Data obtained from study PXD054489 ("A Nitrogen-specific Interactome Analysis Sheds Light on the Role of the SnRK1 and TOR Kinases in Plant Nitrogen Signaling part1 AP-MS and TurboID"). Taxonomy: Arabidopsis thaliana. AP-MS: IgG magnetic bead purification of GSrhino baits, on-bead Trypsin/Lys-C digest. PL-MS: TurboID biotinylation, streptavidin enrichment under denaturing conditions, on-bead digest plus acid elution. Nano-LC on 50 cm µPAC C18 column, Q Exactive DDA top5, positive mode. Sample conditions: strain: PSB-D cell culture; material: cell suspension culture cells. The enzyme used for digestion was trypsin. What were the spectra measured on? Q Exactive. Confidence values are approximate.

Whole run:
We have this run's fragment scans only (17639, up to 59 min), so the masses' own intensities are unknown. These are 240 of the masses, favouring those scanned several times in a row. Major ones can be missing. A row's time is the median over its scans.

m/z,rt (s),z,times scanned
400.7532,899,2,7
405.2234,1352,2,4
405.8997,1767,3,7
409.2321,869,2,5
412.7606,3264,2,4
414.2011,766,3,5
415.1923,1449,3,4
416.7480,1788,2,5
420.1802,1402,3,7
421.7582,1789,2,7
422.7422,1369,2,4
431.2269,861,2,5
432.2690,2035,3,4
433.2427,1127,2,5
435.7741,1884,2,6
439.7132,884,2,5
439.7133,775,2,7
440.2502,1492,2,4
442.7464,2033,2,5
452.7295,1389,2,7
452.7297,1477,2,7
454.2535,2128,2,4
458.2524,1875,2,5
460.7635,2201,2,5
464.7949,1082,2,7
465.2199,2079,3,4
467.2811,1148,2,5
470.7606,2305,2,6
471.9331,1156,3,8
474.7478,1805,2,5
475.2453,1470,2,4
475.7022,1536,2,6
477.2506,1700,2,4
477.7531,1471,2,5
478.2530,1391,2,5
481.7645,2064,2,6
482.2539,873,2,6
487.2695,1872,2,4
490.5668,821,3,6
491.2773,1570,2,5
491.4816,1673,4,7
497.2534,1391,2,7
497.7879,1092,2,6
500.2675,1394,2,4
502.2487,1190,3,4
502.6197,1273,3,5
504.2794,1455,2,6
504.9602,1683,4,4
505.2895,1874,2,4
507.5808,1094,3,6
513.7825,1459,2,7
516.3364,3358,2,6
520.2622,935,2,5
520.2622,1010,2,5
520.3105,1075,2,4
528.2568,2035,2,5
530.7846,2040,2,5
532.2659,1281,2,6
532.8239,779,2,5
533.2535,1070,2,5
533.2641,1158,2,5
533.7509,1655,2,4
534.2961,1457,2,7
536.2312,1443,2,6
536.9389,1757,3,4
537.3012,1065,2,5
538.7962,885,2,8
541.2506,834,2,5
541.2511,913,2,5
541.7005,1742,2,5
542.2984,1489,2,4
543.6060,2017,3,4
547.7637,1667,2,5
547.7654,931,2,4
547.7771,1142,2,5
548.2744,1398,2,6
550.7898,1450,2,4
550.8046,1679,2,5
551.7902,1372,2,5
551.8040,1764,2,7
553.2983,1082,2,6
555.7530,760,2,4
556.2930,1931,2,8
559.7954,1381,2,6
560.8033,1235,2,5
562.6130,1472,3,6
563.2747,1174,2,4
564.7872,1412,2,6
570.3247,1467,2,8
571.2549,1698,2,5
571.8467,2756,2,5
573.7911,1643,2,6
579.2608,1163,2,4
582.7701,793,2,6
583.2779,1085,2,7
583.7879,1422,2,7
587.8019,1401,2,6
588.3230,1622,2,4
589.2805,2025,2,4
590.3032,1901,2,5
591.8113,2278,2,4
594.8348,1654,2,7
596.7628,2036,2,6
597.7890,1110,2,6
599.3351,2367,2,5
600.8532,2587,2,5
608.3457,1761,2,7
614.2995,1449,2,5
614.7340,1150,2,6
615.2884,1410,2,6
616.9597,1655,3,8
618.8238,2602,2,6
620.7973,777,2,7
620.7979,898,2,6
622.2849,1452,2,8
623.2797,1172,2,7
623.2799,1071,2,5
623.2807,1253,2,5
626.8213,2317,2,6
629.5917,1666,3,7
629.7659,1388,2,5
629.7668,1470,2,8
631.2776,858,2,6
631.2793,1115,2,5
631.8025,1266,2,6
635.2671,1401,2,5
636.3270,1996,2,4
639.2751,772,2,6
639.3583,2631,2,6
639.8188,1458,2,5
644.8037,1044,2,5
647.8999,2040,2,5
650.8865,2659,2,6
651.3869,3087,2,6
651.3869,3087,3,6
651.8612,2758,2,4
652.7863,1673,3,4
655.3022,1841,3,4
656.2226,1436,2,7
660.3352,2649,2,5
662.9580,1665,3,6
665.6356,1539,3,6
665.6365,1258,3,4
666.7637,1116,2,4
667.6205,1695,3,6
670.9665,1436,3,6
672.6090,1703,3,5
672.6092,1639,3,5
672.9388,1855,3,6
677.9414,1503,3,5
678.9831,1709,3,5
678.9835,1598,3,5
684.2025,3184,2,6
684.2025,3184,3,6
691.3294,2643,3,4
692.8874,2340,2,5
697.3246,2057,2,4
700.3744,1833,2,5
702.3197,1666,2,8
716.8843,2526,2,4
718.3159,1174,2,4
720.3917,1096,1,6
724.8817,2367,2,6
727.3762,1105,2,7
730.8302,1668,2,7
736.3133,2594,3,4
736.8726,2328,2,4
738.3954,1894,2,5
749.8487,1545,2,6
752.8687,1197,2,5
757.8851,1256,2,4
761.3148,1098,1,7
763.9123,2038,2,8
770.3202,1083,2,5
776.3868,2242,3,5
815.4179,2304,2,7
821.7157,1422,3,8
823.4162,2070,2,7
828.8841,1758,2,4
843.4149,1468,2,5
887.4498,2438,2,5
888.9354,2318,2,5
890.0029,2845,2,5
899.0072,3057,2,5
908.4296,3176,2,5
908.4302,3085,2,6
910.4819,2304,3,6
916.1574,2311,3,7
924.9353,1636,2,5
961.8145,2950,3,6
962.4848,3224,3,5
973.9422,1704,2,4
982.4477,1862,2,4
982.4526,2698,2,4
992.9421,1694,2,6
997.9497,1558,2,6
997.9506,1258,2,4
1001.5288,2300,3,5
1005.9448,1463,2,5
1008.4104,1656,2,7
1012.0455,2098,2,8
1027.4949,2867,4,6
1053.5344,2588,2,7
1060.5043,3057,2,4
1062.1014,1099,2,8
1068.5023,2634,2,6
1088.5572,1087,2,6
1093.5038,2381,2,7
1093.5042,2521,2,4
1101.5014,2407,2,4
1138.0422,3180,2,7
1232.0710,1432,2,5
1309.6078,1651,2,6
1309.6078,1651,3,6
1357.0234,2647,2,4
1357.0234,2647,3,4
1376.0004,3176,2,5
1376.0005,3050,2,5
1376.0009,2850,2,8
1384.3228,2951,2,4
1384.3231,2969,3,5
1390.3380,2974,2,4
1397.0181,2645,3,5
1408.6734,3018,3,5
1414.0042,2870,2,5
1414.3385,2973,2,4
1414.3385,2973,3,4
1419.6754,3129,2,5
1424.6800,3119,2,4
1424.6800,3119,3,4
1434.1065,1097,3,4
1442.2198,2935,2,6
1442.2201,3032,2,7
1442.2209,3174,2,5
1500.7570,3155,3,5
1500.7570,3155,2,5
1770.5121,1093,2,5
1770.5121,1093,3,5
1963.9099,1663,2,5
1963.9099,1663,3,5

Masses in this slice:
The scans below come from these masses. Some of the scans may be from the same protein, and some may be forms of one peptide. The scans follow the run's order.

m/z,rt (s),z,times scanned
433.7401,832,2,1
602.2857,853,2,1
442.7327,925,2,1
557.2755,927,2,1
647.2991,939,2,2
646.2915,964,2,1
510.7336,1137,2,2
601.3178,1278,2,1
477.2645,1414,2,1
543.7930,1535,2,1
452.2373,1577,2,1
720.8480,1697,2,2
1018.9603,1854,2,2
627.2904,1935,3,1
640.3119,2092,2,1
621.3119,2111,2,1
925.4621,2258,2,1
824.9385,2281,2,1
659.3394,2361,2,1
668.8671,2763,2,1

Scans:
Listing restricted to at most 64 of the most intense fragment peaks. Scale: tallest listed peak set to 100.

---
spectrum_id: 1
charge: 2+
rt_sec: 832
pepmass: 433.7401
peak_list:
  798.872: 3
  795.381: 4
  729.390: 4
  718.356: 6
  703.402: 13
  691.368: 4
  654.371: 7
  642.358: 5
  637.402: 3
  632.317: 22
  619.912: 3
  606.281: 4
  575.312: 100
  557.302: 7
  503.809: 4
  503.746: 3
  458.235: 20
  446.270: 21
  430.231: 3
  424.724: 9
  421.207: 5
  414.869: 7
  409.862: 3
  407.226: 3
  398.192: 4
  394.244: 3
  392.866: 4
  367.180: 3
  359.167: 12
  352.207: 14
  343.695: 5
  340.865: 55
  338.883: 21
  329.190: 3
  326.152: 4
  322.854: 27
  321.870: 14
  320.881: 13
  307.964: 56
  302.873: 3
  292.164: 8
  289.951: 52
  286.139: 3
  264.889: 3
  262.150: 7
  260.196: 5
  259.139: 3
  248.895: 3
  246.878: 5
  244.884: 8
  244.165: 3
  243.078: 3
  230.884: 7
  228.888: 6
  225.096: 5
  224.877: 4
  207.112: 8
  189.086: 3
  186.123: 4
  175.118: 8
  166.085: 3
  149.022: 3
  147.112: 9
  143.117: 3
Fragment matches: 575.312 [y5] | 446.270 [y4] | 352.207 [y6 2+] | 703.402 [y6] | 175.118 [y1] | 292.164 [b2] | 557.302 [y5-H2O] | 421.207 [b3] | 343.695 [y6-NH3 2+] | 259.139 [y2-NH3]
Call: YKEGLTR
ID confidence: 85%
Could also be: none close

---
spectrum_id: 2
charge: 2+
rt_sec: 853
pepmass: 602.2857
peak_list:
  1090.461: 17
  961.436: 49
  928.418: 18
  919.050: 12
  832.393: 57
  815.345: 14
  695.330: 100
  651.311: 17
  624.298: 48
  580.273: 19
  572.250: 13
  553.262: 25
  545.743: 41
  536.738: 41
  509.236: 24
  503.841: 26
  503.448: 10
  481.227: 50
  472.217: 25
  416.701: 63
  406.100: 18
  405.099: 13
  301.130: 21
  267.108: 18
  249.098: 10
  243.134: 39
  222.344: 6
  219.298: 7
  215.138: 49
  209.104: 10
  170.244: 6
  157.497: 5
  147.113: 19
Fragment matches: -
Call: no reliable match

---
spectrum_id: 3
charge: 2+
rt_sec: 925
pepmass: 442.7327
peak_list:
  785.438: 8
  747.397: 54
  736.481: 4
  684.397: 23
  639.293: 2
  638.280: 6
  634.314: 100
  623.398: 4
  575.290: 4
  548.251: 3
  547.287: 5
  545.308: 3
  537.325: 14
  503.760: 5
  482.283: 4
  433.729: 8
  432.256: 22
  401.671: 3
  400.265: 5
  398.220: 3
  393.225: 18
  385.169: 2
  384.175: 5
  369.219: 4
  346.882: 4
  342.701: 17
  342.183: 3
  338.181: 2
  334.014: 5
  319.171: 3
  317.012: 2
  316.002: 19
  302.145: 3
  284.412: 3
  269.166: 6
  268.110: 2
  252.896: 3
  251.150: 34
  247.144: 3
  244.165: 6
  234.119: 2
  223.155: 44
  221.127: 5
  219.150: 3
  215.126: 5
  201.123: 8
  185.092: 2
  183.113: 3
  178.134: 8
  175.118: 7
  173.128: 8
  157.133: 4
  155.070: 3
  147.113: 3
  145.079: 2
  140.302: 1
Fragment matches: 634.314 [y6] | 747.397 [y7] | 223.155 [a2] | 251.150 [b2] | 432.256 [y4] | 433.729 [p-H2O 2+] | 173.128 [LS-CO internal] | 201.123 [LS internal] | 175.118 [y1] | 547.287 [y5] | 319.171 [y3] | 302.145 [y3-NH3] | 183.113 [LS-H2O internal] | 338.181 [b3]
Call: HLSDLSGR
ID confidence: 99%
Could also be: none close

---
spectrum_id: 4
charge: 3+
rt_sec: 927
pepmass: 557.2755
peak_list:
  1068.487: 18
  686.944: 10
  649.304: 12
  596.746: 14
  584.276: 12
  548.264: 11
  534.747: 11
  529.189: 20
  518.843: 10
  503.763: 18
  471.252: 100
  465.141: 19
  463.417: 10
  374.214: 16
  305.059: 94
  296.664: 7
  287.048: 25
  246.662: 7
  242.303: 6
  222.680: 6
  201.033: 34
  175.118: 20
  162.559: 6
Fragment matches: -
Call: unidentified

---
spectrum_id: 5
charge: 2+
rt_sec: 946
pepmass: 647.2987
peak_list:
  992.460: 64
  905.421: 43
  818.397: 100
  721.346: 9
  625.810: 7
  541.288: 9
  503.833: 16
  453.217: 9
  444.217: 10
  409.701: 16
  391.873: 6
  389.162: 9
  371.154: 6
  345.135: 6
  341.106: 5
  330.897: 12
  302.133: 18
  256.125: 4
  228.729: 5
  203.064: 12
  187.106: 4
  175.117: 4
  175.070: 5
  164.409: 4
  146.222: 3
Fragment matches: 818.397 [y8] | 992.460 [y10] | 905.421 [y9] | 302.133 [b3] | 409.701 [y8 2+] | 203.064 [b2] | 444.217 [y9-H2O 2+] | 389.162 [b4] | 453.217 [y9 2+] | 721.346 [y7] | 371.154 [b4-H2O] | 175.070 [a2] | 175.117 [y1] | 187.106 [VS internal]
Call: SDVSSPSSATAER
ID confidence: 99%
Could also be: none close

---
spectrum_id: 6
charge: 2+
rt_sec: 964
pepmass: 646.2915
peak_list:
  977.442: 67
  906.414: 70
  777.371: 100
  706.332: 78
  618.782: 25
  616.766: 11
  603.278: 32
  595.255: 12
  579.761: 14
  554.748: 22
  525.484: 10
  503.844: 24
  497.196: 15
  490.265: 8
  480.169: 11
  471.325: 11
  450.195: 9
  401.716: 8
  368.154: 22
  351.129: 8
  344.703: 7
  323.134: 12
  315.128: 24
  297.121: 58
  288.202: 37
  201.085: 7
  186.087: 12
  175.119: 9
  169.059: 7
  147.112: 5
Fragment matches: 777.371 [y7] | 706.332 [y6] | 906.414 [y8] | 977.442 [y9] | 297.121 [b3-H2O] | 288.202 [y2] | 315.128 [b3] | 368.154 [b4-H2O] | 497.196 [b5-H2O] | 186.087 [GQ internal] | 175.119 [y1] | 490.265 [y4] | 169.059 [b2-H2O] | 201.085 [AE internal]
Call: EGQAEASESDIR
ID confidence: 99%
Could also be: none close

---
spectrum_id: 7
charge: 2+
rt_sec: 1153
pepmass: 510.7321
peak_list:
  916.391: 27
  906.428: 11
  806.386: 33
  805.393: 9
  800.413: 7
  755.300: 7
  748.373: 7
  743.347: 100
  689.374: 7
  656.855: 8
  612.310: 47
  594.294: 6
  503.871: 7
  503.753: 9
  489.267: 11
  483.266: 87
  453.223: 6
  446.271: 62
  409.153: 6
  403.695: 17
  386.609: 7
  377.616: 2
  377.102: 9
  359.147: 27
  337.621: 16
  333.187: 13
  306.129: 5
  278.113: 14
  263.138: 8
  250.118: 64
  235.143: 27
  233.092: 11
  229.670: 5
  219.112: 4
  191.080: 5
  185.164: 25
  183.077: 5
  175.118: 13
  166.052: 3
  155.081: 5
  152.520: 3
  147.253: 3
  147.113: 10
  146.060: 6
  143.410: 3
Fragment matches: 743.347 [y6] | 483.266 [y4] | 250.118 [a2] | 612.310 [y5] | 278.113 [b2] | 175.118 [y1] | 594.294 [y5-H2O] | 409.153 [b3]
Call: NYMEPNPR
ID confidence: 99%
Could also be: none close

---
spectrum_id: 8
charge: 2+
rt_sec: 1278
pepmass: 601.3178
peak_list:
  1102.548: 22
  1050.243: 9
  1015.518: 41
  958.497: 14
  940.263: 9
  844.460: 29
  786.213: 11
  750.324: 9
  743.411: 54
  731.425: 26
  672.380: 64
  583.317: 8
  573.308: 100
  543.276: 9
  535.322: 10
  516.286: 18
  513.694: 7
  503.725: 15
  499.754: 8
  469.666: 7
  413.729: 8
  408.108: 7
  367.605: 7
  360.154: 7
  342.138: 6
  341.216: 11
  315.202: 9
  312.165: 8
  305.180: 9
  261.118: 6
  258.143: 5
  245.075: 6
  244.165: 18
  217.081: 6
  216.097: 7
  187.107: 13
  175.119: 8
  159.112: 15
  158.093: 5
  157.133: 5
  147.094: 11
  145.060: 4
Fragment matches: 573.308 [y6] | 672.380 [y7] | 743.411 [y8] | 1015.518 [y11] | 844.460 [y9] | 1102.548 [y12] | 516.286 [y5] | 159.112 [a2] | 958.497 [y10] | 187.107 [b2] | 543.276 [y12-NH3 2+] | 499.754 [y11-NH3 2+] | 413.729 [y9-H2O 2+] | 175.119 [y1] | 216.097 [NT internal] | 158.093 [y1-NH3] | 145.060 [SG internal]
Call: VSGNTAVGGLGNR
ID confidence: 99%
Could also be: none close

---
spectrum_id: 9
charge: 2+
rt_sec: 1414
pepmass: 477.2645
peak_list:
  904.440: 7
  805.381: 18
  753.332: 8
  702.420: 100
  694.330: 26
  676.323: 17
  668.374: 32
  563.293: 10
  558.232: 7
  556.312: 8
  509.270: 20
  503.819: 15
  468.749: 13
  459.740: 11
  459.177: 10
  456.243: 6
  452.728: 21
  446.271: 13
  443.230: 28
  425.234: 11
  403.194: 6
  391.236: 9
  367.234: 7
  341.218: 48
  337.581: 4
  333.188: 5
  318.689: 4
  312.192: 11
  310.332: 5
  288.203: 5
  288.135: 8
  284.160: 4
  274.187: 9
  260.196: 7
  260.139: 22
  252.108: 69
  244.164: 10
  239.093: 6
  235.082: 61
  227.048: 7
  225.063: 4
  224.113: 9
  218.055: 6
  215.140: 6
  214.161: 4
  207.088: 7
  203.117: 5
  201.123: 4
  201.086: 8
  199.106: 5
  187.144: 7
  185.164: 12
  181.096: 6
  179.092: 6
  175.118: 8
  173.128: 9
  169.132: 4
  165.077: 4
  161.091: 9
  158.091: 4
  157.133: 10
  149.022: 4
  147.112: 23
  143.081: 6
Fragment matches: 702.420 [y6] | 252.108 [b2] | 235.082 [b2-NH3] | 443.230 [PTLM internal] | 694.330 [b6] | 147.112 [y1] | 676.323 [b6-H2O] | 468.749 [p-NH3 2+] | 312.192 [PTL internal] | 563.293 [b5] | 224.113 [a2] | 391.236 [y3] | 556.312 [PTLMI internal] | 260.196 [y2] | 187.144 [TL-CO internal] | 181.096 [PT-H2O internal] | 215.140 [TL internal] | 199.106 [PT internal]
Call: NHPTLMIK
ID confidence: 90%
Could also be: none close

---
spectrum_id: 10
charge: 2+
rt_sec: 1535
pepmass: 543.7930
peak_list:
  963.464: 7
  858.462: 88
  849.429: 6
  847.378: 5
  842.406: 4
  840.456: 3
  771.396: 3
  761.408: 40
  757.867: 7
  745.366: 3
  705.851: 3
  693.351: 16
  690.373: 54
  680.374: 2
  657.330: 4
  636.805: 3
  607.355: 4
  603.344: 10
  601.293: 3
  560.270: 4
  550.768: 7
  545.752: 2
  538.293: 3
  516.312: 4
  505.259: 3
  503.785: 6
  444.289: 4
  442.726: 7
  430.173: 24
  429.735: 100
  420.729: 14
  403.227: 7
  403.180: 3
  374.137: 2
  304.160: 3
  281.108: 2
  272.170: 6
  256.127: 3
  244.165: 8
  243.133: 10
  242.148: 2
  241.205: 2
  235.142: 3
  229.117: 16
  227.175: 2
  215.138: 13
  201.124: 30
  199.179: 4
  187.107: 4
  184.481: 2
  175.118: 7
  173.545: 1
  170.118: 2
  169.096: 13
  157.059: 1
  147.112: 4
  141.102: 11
Fragment matches: 429.735 [y8 2+] | 858.462 [y8] | 690.373 [y6] | 761.408 [y7] | 201.124 [a2] | 229.117 [b2] | 420.729 [y8-H2O 2+] | 169.096 [PA internal] | 141.102 [PA-CO internal] | 603.344 [y5] | 175.118 [y1] | 403.227 [y3] | 516.312 [y4] | 256.127 [PAS internal] | 840.456 [y8-H2O] | 304.160 [y2]
Call: VEPASSIVER
ID confidence: 99%
Could also be: none close

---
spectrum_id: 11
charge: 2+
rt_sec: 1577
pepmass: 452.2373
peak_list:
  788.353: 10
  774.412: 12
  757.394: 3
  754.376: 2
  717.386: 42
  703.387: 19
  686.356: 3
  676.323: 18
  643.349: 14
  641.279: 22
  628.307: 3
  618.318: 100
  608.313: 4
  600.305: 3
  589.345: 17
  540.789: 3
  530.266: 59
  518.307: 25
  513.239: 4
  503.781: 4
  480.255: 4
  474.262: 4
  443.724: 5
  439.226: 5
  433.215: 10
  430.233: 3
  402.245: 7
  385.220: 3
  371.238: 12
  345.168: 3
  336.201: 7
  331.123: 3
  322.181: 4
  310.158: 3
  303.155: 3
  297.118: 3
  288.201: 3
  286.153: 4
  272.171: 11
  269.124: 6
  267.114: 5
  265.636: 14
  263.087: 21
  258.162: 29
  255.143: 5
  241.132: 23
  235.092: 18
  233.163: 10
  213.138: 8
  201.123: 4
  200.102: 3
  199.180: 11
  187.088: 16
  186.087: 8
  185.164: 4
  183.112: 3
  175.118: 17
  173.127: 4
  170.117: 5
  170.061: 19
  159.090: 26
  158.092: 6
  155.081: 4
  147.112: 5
Fragment matches: 618.318 [y5] | 717.386 [y6] | 258.162 [a2] | 159.090 [W immonium] | 175.118 [y1] | 402.245 [y3] | 158.092 [y1-NH3] | 443.724 [p-NH3 2+] | 286.153 [b2] | 600.305 [y5-H2O] | 288.201 [y2] | 331.123 [SEN internal] | 385.220 [y3-NH3]
Call: WVSENLR
ID confidence: 98%
Could also be: none close

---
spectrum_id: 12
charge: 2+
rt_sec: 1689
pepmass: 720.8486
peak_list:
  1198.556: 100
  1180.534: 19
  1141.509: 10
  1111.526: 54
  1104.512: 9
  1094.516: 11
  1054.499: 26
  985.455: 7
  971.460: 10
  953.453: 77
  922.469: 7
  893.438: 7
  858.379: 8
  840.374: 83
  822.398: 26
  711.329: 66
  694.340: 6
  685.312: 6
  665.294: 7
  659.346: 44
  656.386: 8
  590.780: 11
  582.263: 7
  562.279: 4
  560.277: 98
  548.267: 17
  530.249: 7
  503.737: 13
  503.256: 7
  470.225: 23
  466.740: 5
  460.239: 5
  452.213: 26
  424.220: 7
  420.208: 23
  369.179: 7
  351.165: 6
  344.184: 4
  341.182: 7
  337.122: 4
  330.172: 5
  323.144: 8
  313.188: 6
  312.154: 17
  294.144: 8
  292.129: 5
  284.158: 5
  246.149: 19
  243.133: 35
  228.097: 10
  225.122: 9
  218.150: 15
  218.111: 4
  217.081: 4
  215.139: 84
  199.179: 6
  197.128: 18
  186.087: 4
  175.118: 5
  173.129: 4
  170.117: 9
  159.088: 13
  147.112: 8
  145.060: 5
Fragment matches: 1198.556 [y11] | 215.139 [a2] | 840.374 [y7] | 953.453 [y8] | 711.329 [y6] | 1111.526 [y10] | 243.133 [b2] | 1054.499 [y9] | 420.208 [y4] | 470.225 [b5-H2O] | 548.267 [y5] | 312.154 [b3-H2O] | 218.150 [y2] | 590.780 [y11-H2O 2+] | 225.122 [b2-H2O] | 147.112 [y1] | 369.179 [b4-H2O] | 145.060 [SG internal] | 292.129 [YQ internal] | 344.184 [TLE internal]
Call: ELSGTLEYQSDAK
ID confidence: 99%
Could also be: none close

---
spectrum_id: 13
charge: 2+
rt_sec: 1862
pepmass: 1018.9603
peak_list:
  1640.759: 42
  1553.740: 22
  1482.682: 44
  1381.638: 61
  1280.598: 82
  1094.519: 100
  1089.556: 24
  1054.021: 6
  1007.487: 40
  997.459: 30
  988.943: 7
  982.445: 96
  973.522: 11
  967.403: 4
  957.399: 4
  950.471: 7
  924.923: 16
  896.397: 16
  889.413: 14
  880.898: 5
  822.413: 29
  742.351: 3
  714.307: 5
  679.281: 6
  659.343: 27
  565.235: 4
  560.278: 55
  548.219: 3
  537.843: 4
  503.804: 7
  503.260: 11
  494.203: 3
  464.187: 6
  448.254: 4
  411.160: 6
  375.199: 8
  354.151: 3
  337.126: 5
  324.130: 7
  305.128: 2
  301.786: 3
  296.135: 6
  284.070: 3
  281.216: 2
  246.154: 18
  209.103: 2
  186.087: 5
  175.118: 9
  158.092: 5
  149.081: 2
Fragment matches: -
Call: unknown

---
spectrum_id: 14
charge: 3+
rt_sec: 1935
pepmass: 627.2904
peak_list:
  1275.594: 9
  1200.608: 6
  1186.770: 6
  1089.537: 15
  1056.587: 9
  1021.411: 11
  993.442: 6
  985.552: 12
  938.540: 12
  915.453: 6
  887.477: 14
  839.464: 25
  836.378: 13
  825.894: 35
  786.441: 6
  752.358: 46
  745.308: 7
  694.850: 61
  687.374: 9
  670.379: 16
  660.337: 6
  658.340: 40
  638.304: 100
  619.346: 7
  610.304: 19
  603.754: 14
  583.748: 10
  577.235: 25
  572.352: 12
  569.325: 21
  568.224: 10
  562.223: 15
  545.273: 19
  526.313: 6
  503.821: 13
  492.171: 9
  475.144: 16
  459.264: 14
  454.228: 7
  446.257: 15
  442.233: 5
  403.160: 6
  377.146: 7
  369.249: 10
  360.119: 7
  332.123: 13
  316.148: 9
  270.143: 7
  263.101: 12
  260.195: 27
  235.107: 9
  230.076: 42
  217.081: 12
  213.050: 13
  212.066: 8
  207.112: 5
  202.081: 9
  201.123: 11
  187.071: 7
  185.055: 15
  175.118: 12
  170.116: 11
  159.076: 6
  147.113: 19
Fragment matches: 638.304 [y12 2+] | 694.850 [y13 2+] | 752.358 [y14 2+] | 230.076 [b2] | 658.340 [y6] | 825.894 [y15 2+] | 260.195 [y2] | 545.273 [y10 2+] | 147.113 [y1] | 475.144 [b4-NH3] | 1089.537 [y10] | 446.257 [y4] | 887.477 [y8] | 213.050 [b2-NH3] | 217.081 [ES internal] | 263.101 [FD internal] | 202.081 [a2] | 492.171 [b4] | 1275.594 [y12] | 235.107 [FD-CO internal] | 212.066 [b2-H2O] | 377.146 [b3] | 360.119 [b3-NH3] | 187.071 [GE internal] | 786.441 [y7] | 159.076 [GE-CO internal]
Call: DNFDLGESDTKPDGELK
ID confidence: 99%
Could also be: none close

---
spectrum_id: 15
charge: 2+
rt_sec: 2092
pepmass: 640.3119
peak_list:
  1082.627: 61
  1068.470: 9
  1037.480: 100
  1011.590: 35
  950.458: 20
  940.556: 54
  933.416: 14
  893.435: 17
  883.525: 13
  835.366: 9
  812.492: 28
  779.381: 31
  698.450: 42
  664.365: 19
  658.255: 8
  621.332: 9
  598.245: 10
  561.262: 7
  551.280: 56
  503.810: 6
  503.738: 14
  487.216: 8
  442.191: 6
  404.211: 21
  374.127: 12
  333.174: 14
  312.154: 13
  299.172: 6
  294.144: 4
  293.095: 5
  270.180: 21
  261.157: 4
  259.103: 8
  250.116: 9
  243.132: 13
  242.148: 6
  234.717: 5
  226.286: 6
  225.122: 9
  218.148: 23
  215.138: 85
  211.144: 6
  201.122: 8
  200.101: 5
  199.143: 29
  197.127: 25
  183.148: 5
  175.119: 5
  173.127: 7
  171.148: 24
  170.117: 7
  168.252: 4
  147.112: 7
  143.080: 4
Fragment matches: 1037.480 [y10] | 215.138 [a2] | 551.280 [y5] | 779.381 [y7] | 218.148 [y2] | 404.211 [y4] | 950.458 [y9] | 664.365 [y6] | 893.435 [y8] | 933.416 [y9-NH3] | 333.174 [y3] | 243.132 [b2] | 312.154 [b3-H2O] | 374.127 [SGND internal] | 598.245 [b6-H2O] | 225.122 [b2-H2O] | 259.103 [SGN internal] | 201.122 [y2-NH3] | 147.112 [y1] | 261.157 [IF internal]
Call: EISGNDIFADAK
ID confidence: 99%
Could also be: none close
Probable second peptide in the scan: VVAAGANPVLITR (2+), giving 175.119 [y1] | 199.143 [b2] | 270.180 [b3] | 698.450 [y6] | 812.492 [y7] | 883.525 [y8] | 940.556 [y9] | 1011.590 [y10] | 1082.627 [y11]

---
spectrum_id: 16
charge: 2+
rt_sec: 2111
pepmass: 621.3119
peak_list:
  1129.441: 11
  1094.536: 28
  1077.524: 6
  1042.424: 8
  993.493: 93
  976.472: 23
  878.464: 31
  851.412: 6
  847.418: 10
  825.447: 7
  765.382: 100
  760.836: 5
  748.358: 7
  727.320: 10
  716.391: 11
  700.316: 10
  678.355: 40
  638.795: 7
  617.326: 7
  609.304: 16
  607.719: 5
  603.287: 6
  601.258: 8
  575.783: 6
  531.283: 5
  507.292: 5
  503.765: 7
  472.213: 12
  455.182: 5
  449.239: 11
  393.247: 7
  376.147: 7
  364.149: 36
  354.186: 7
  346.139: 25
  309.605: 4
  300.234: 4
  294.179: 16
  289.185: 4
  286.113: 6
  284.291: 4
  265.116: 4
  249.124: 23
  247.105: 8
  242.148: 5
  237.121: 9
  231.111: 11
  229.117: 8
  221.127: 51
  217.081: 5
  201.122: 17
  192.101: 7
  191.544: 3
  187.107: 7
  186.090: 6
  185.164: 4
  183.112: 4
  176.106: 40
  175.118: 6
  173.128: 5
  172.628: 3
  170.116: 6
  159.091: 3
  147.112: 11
Fragment matches: 765.382 [y7] | 993.493 [y9] | 221.127 [a2] | 678.355 [y6] | 364.149 [b3] | 878.464 [y8] | 1094.536 [y10] | 346.139 [b3-H2O] | 976.472 [y9-NH3] | 249.124 [b2] | 201.122 [LS internal] | 294.179 [y2] | 231.111 [b2-H2O] | 147.112 [y1] | 229.117 [DL internal] | 748.358 [y7-NH3] | 393.247 [y3] | 286.113 [GNN internal] | 1077.524 [y10-NH3] | 217.081 [TD internal] | 173.128 [LS-CO internal] | 507.292 [y4] | 183.112 [LS-H2O internal]
Call: FTDLSGNNVFK
ID confidence: 99%
Could also be: none close

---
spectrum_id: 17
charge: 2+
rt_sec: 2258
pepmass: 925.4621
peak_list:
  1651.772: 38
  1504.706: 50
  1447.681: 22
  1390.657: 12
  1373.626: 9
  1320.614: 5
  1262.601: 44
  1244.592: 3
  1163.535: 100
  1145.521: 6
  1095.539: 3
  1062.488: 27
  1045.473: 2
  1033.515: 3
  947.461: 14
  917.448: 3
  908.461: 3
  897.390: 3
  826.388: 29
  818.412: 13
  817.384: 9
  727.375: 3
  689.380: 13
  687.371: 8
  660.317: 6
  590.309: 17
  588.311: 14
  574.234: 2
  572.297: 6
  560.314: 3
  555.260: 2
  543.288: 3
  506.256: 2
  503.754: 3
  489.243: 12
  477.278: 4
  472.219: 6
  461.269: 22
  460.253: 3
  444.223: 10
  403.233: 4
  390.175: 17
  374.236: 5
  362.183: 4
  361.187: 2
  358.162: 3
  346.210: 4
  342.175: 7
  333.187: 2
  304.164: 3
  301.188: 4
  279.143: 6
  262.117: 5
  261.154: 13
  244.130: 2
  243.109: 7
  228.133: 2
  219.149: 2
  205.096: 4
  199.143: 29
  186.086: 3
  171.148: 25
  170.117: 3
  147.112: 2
Fragment matches: 1163.535 [y10] | 1504.706 [y14] | 1262.601 [y11] | 1651.772 [y15] | 199.143 [b2] | 826.388 [y15 2+] | 1062.488 [y9] | 171.148 [a2] | 461.269 [y4] | 1447.681 [y13] | 590.309 [y5] | 390.175 [FGGQ internal] | 947.461 [y8] | 588.311 [b6] | 818.412 [y7] | 261.154 [y2] | 689.380 [y6] | 1390.657 [y12] | 1373.626 [y12-NH3] | 817.384 [y15-H2O 2+] | 687.371 [b7] | 243.109 [GGQ internal] | 342.175 [GGQV internal] | 572.297 [y5-H2O] | 1145.521 [y10-H2O] | 262.117 [FGG internal] | 374.236 [y3] | 346.210 [b3] | 205.096 [FG internal] | 403.233 [b4] | 186.086 [GQ internal] | 460.253 [b5] | 1244.592 [y11-H2O] | 304.164 [VFG internal] | 560.314 [a6] | 244.130 [y2-NH3] | 361.187 [VFGG internal] | 147.112 [y1] | 228.133 [QV internal]
Call: VVFGGQVTDEEVESLNK
ID confidence: 99%
Could also be: none close

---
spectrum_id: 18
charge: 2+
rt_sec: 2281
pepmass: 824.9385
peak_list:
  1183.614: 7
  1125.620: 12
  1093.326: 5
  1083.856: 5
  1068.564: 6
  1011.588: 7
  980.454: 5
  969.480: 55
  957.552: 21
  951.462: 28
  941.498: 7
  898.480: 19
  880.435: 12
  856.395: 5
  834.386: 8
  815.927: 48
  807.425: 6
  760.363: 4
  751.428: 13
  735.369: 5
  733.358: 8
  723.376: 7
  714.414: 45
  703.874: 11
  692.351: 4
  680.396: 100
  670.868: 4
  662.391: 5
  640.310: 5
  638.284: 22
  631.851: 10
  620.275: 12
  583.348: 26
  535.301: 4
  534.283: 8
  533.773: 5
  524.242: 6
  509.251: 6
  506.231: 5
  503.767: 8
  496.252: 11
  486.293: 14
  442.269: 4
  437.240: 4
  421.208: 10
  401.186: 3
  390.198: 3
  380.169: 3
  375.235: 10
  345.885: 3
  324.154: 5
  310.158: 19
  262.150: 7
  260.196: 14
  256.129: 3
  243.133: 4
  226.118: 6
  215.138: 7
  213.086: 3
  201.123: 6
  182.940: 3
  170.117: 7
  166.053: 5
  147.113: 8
Fragment matches: 680.396 [y6] | 969.480 [b9] | 815.927 [p-H2O 2+] | 951.462 [b9-H2O] | 583.348 [y5] | 638.284 [b6] | 260.196 [y2] | 486.293 [y4] | 751.428 [y7] | 1125.620 [y10] | 880.435 [b8-H2O] | 620.275 [b6-H2O] | 703.874 [y13 2+] | 496.252 [a5] | 421.208 [PPPE internal] | 631.851 [y11 2+] | 733.358 [b7-H2O] | 147.113 [y1] | 1011.588 [y9] | 215.138 [a2] | 524.242 [b5] | 201.123 [LS internal] | 324.154 [PPE internal] | 662.391 [y6-H2O] | 506.231 [b5-H2O] | 533.773 [b10 2+] | 437.240 [PPEI internal] | 243.133 [b2]
Call: ELSGHNIFAPPPEIK
ID confidence: 99%
Could also be: none close

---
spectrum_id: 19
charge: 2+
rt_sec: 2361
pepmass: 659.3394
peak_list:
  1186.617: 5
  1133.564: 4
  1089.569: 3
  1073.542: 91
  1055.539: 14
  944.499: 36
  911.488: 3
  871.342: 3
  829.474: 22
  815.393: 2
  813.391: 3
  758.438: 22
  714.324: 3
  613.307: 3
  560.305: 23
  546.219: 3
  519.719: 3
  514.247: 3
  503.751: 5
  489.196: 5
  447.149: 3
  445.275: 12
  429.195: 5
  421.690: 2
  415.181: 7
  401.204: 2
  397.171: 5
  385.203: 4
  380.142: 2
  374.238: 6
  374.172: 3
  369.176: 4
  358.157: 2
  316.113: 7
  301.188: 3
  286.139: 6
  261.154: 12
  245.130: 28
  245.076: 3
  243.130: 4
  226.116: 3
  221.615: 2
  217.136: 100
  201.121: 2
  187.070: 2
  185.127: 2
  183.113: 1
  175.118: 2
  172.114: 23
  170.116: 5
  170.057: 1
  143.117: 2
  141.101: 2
Fragment matches: 217.136 [a2] | 1073.542 [y10] | 944.499 [y9] | 245.130 [b2] | 560.305 [y5] | 829.474 [y8] | 758.438 [y7] | 1055.539 [y10-H2O] | 445.275 [y4] | 261.154 [y2] | 415.181 [EDAV internal] | 316.113 [EDA internal] | 374.238 [y3] | 286.139 [DAV internal] | 1186.617 [y11] | 429.195 [IEDA internal] | 489.196 [b4] | 385.203 [DAVV internal] | 243.130 [IE internal] | 245.076 [ED internal] | 374.172 [b3] | 358.157 [IED internal] | 185.127 [AL internal] | 187.070 [DA internal]
Call: MIEDAVVDALNK
ID confidence: 99%
Could also be: none close

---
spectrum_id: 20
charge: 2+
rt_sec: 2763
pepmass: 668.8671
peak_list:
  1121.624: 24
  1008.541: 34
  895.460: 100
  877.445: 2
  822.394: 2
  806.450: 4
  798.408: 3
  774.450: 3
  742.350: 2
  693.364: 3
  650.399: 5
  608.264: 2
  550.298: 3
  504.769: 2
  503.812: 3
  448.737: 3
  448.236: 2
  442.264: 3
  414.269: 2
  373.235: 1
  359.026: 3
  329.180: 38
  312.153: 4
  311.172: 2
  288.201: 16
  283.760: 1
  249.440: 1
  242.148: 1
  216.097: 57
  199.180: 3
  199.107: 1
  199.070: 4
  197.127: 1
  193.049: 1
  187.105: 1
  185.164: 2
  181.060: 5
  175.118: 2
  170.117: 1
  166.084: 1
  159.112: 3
Fragment matches: 895.460 [y7] | 216.097 [b2] | 329.180 [b3] | 1008.541 [y8] | 1121.624 [y9] | 288.201 [y2] | 199.070 [b2-NH3] | 312.153 [b3-NH3] | 798.408 [y6] | 550.298 [y4] | 442.264 [b4] | 877.445 [y7-H2O] | 175.118 [y1] | 608.264 [PTFFD internal] | 414.269 [a4] | 311.172 [b3-H2O] | 448.236 [y7 2+] | 199.107 [PT internal] | 242.148 [QI internal]
Call: SQILPTFFDIR
ID confidence: 99%
Could also be: none close

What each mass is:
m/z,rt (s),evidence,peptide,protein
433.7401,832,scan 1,YKEGLTR,PBB1 (or a close relative)
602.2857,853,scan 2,not assigned,-
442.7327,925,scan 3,HLSDLSGR,ENO3
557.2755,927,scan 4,not assigned,-
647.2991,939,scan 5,SDVSSPSSATAER,DUF4057 domain-containing protein (A0A654EFG8)
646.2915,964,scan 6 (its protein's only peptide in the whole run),EGQAEASESDIR,HST1 (rests on one peptide)
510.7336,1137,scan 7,NYMEPNPR,PBB1 (or a close relative)
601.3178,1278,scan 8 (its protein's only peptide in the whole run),VSGNTAVGGLGNR,TRA1A (rests on one peptide)
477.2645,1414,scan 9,NHPTLMIK,GLU2
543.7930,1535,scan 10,VEPASSIVER,GLU2
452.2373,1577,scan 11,WVSENLR,GLU2
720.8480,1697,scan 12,ELSGTLEYQSDAK,DUF4057 domain-containing protein (A0A654EFG8)
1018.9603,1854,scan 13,not assigned,-
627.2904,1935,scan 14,DNFDLGESDTKPDGELK,DUF4057 domain-containing protein (A0A654EFG8)
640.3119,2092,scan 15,EISGNDIFADAK,DUF4057 domain-containing protein (A0A654EFG8)
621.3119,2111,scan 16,FTDLSGNNVFK,DUF4057 domain-containing protein (A0A654EFG8)
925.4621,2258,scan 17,VVFGGQVTDEEVESLNK,DUF4057 domain-containing protein (A0A654EFG8)
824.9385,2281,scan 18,ELSGHNIFAPPPEIK,DUF4057 domain-containing protein (A0A654EFG8)
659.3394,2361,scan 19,MIEDAVVDALNK,IMDH3
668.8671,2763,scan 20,SQILPTFFDIR,GLU2

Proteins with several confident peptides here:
- Scans 1 and 7: 2 peptides of Proteasome subunit beta type-7-A (PBB1, O23710). These scans cover residues 181-187 and 227-234 of its 273 residues. Each could also come from a close relative.
- Scans 5, 12, 14, 15, 16, 17 and 18: 7 peptides of DUF4057 domain-containing protein (AN1_LOCUS3563, A0A654EFG8). These scans cover residues 50-66, 144-156, 168-182, 194-210, 220-243 and 252-263 of its 286 residues.
- Scans 9, 10, 11 and 20: 4 peptides of Ferredoxin-dependent glutamate synthase 2, chloroplastic (GLU2, Q9T0P4). These scans cover residues 413-420, 530-536, 673-683 and 963-972 of its 1629 residues.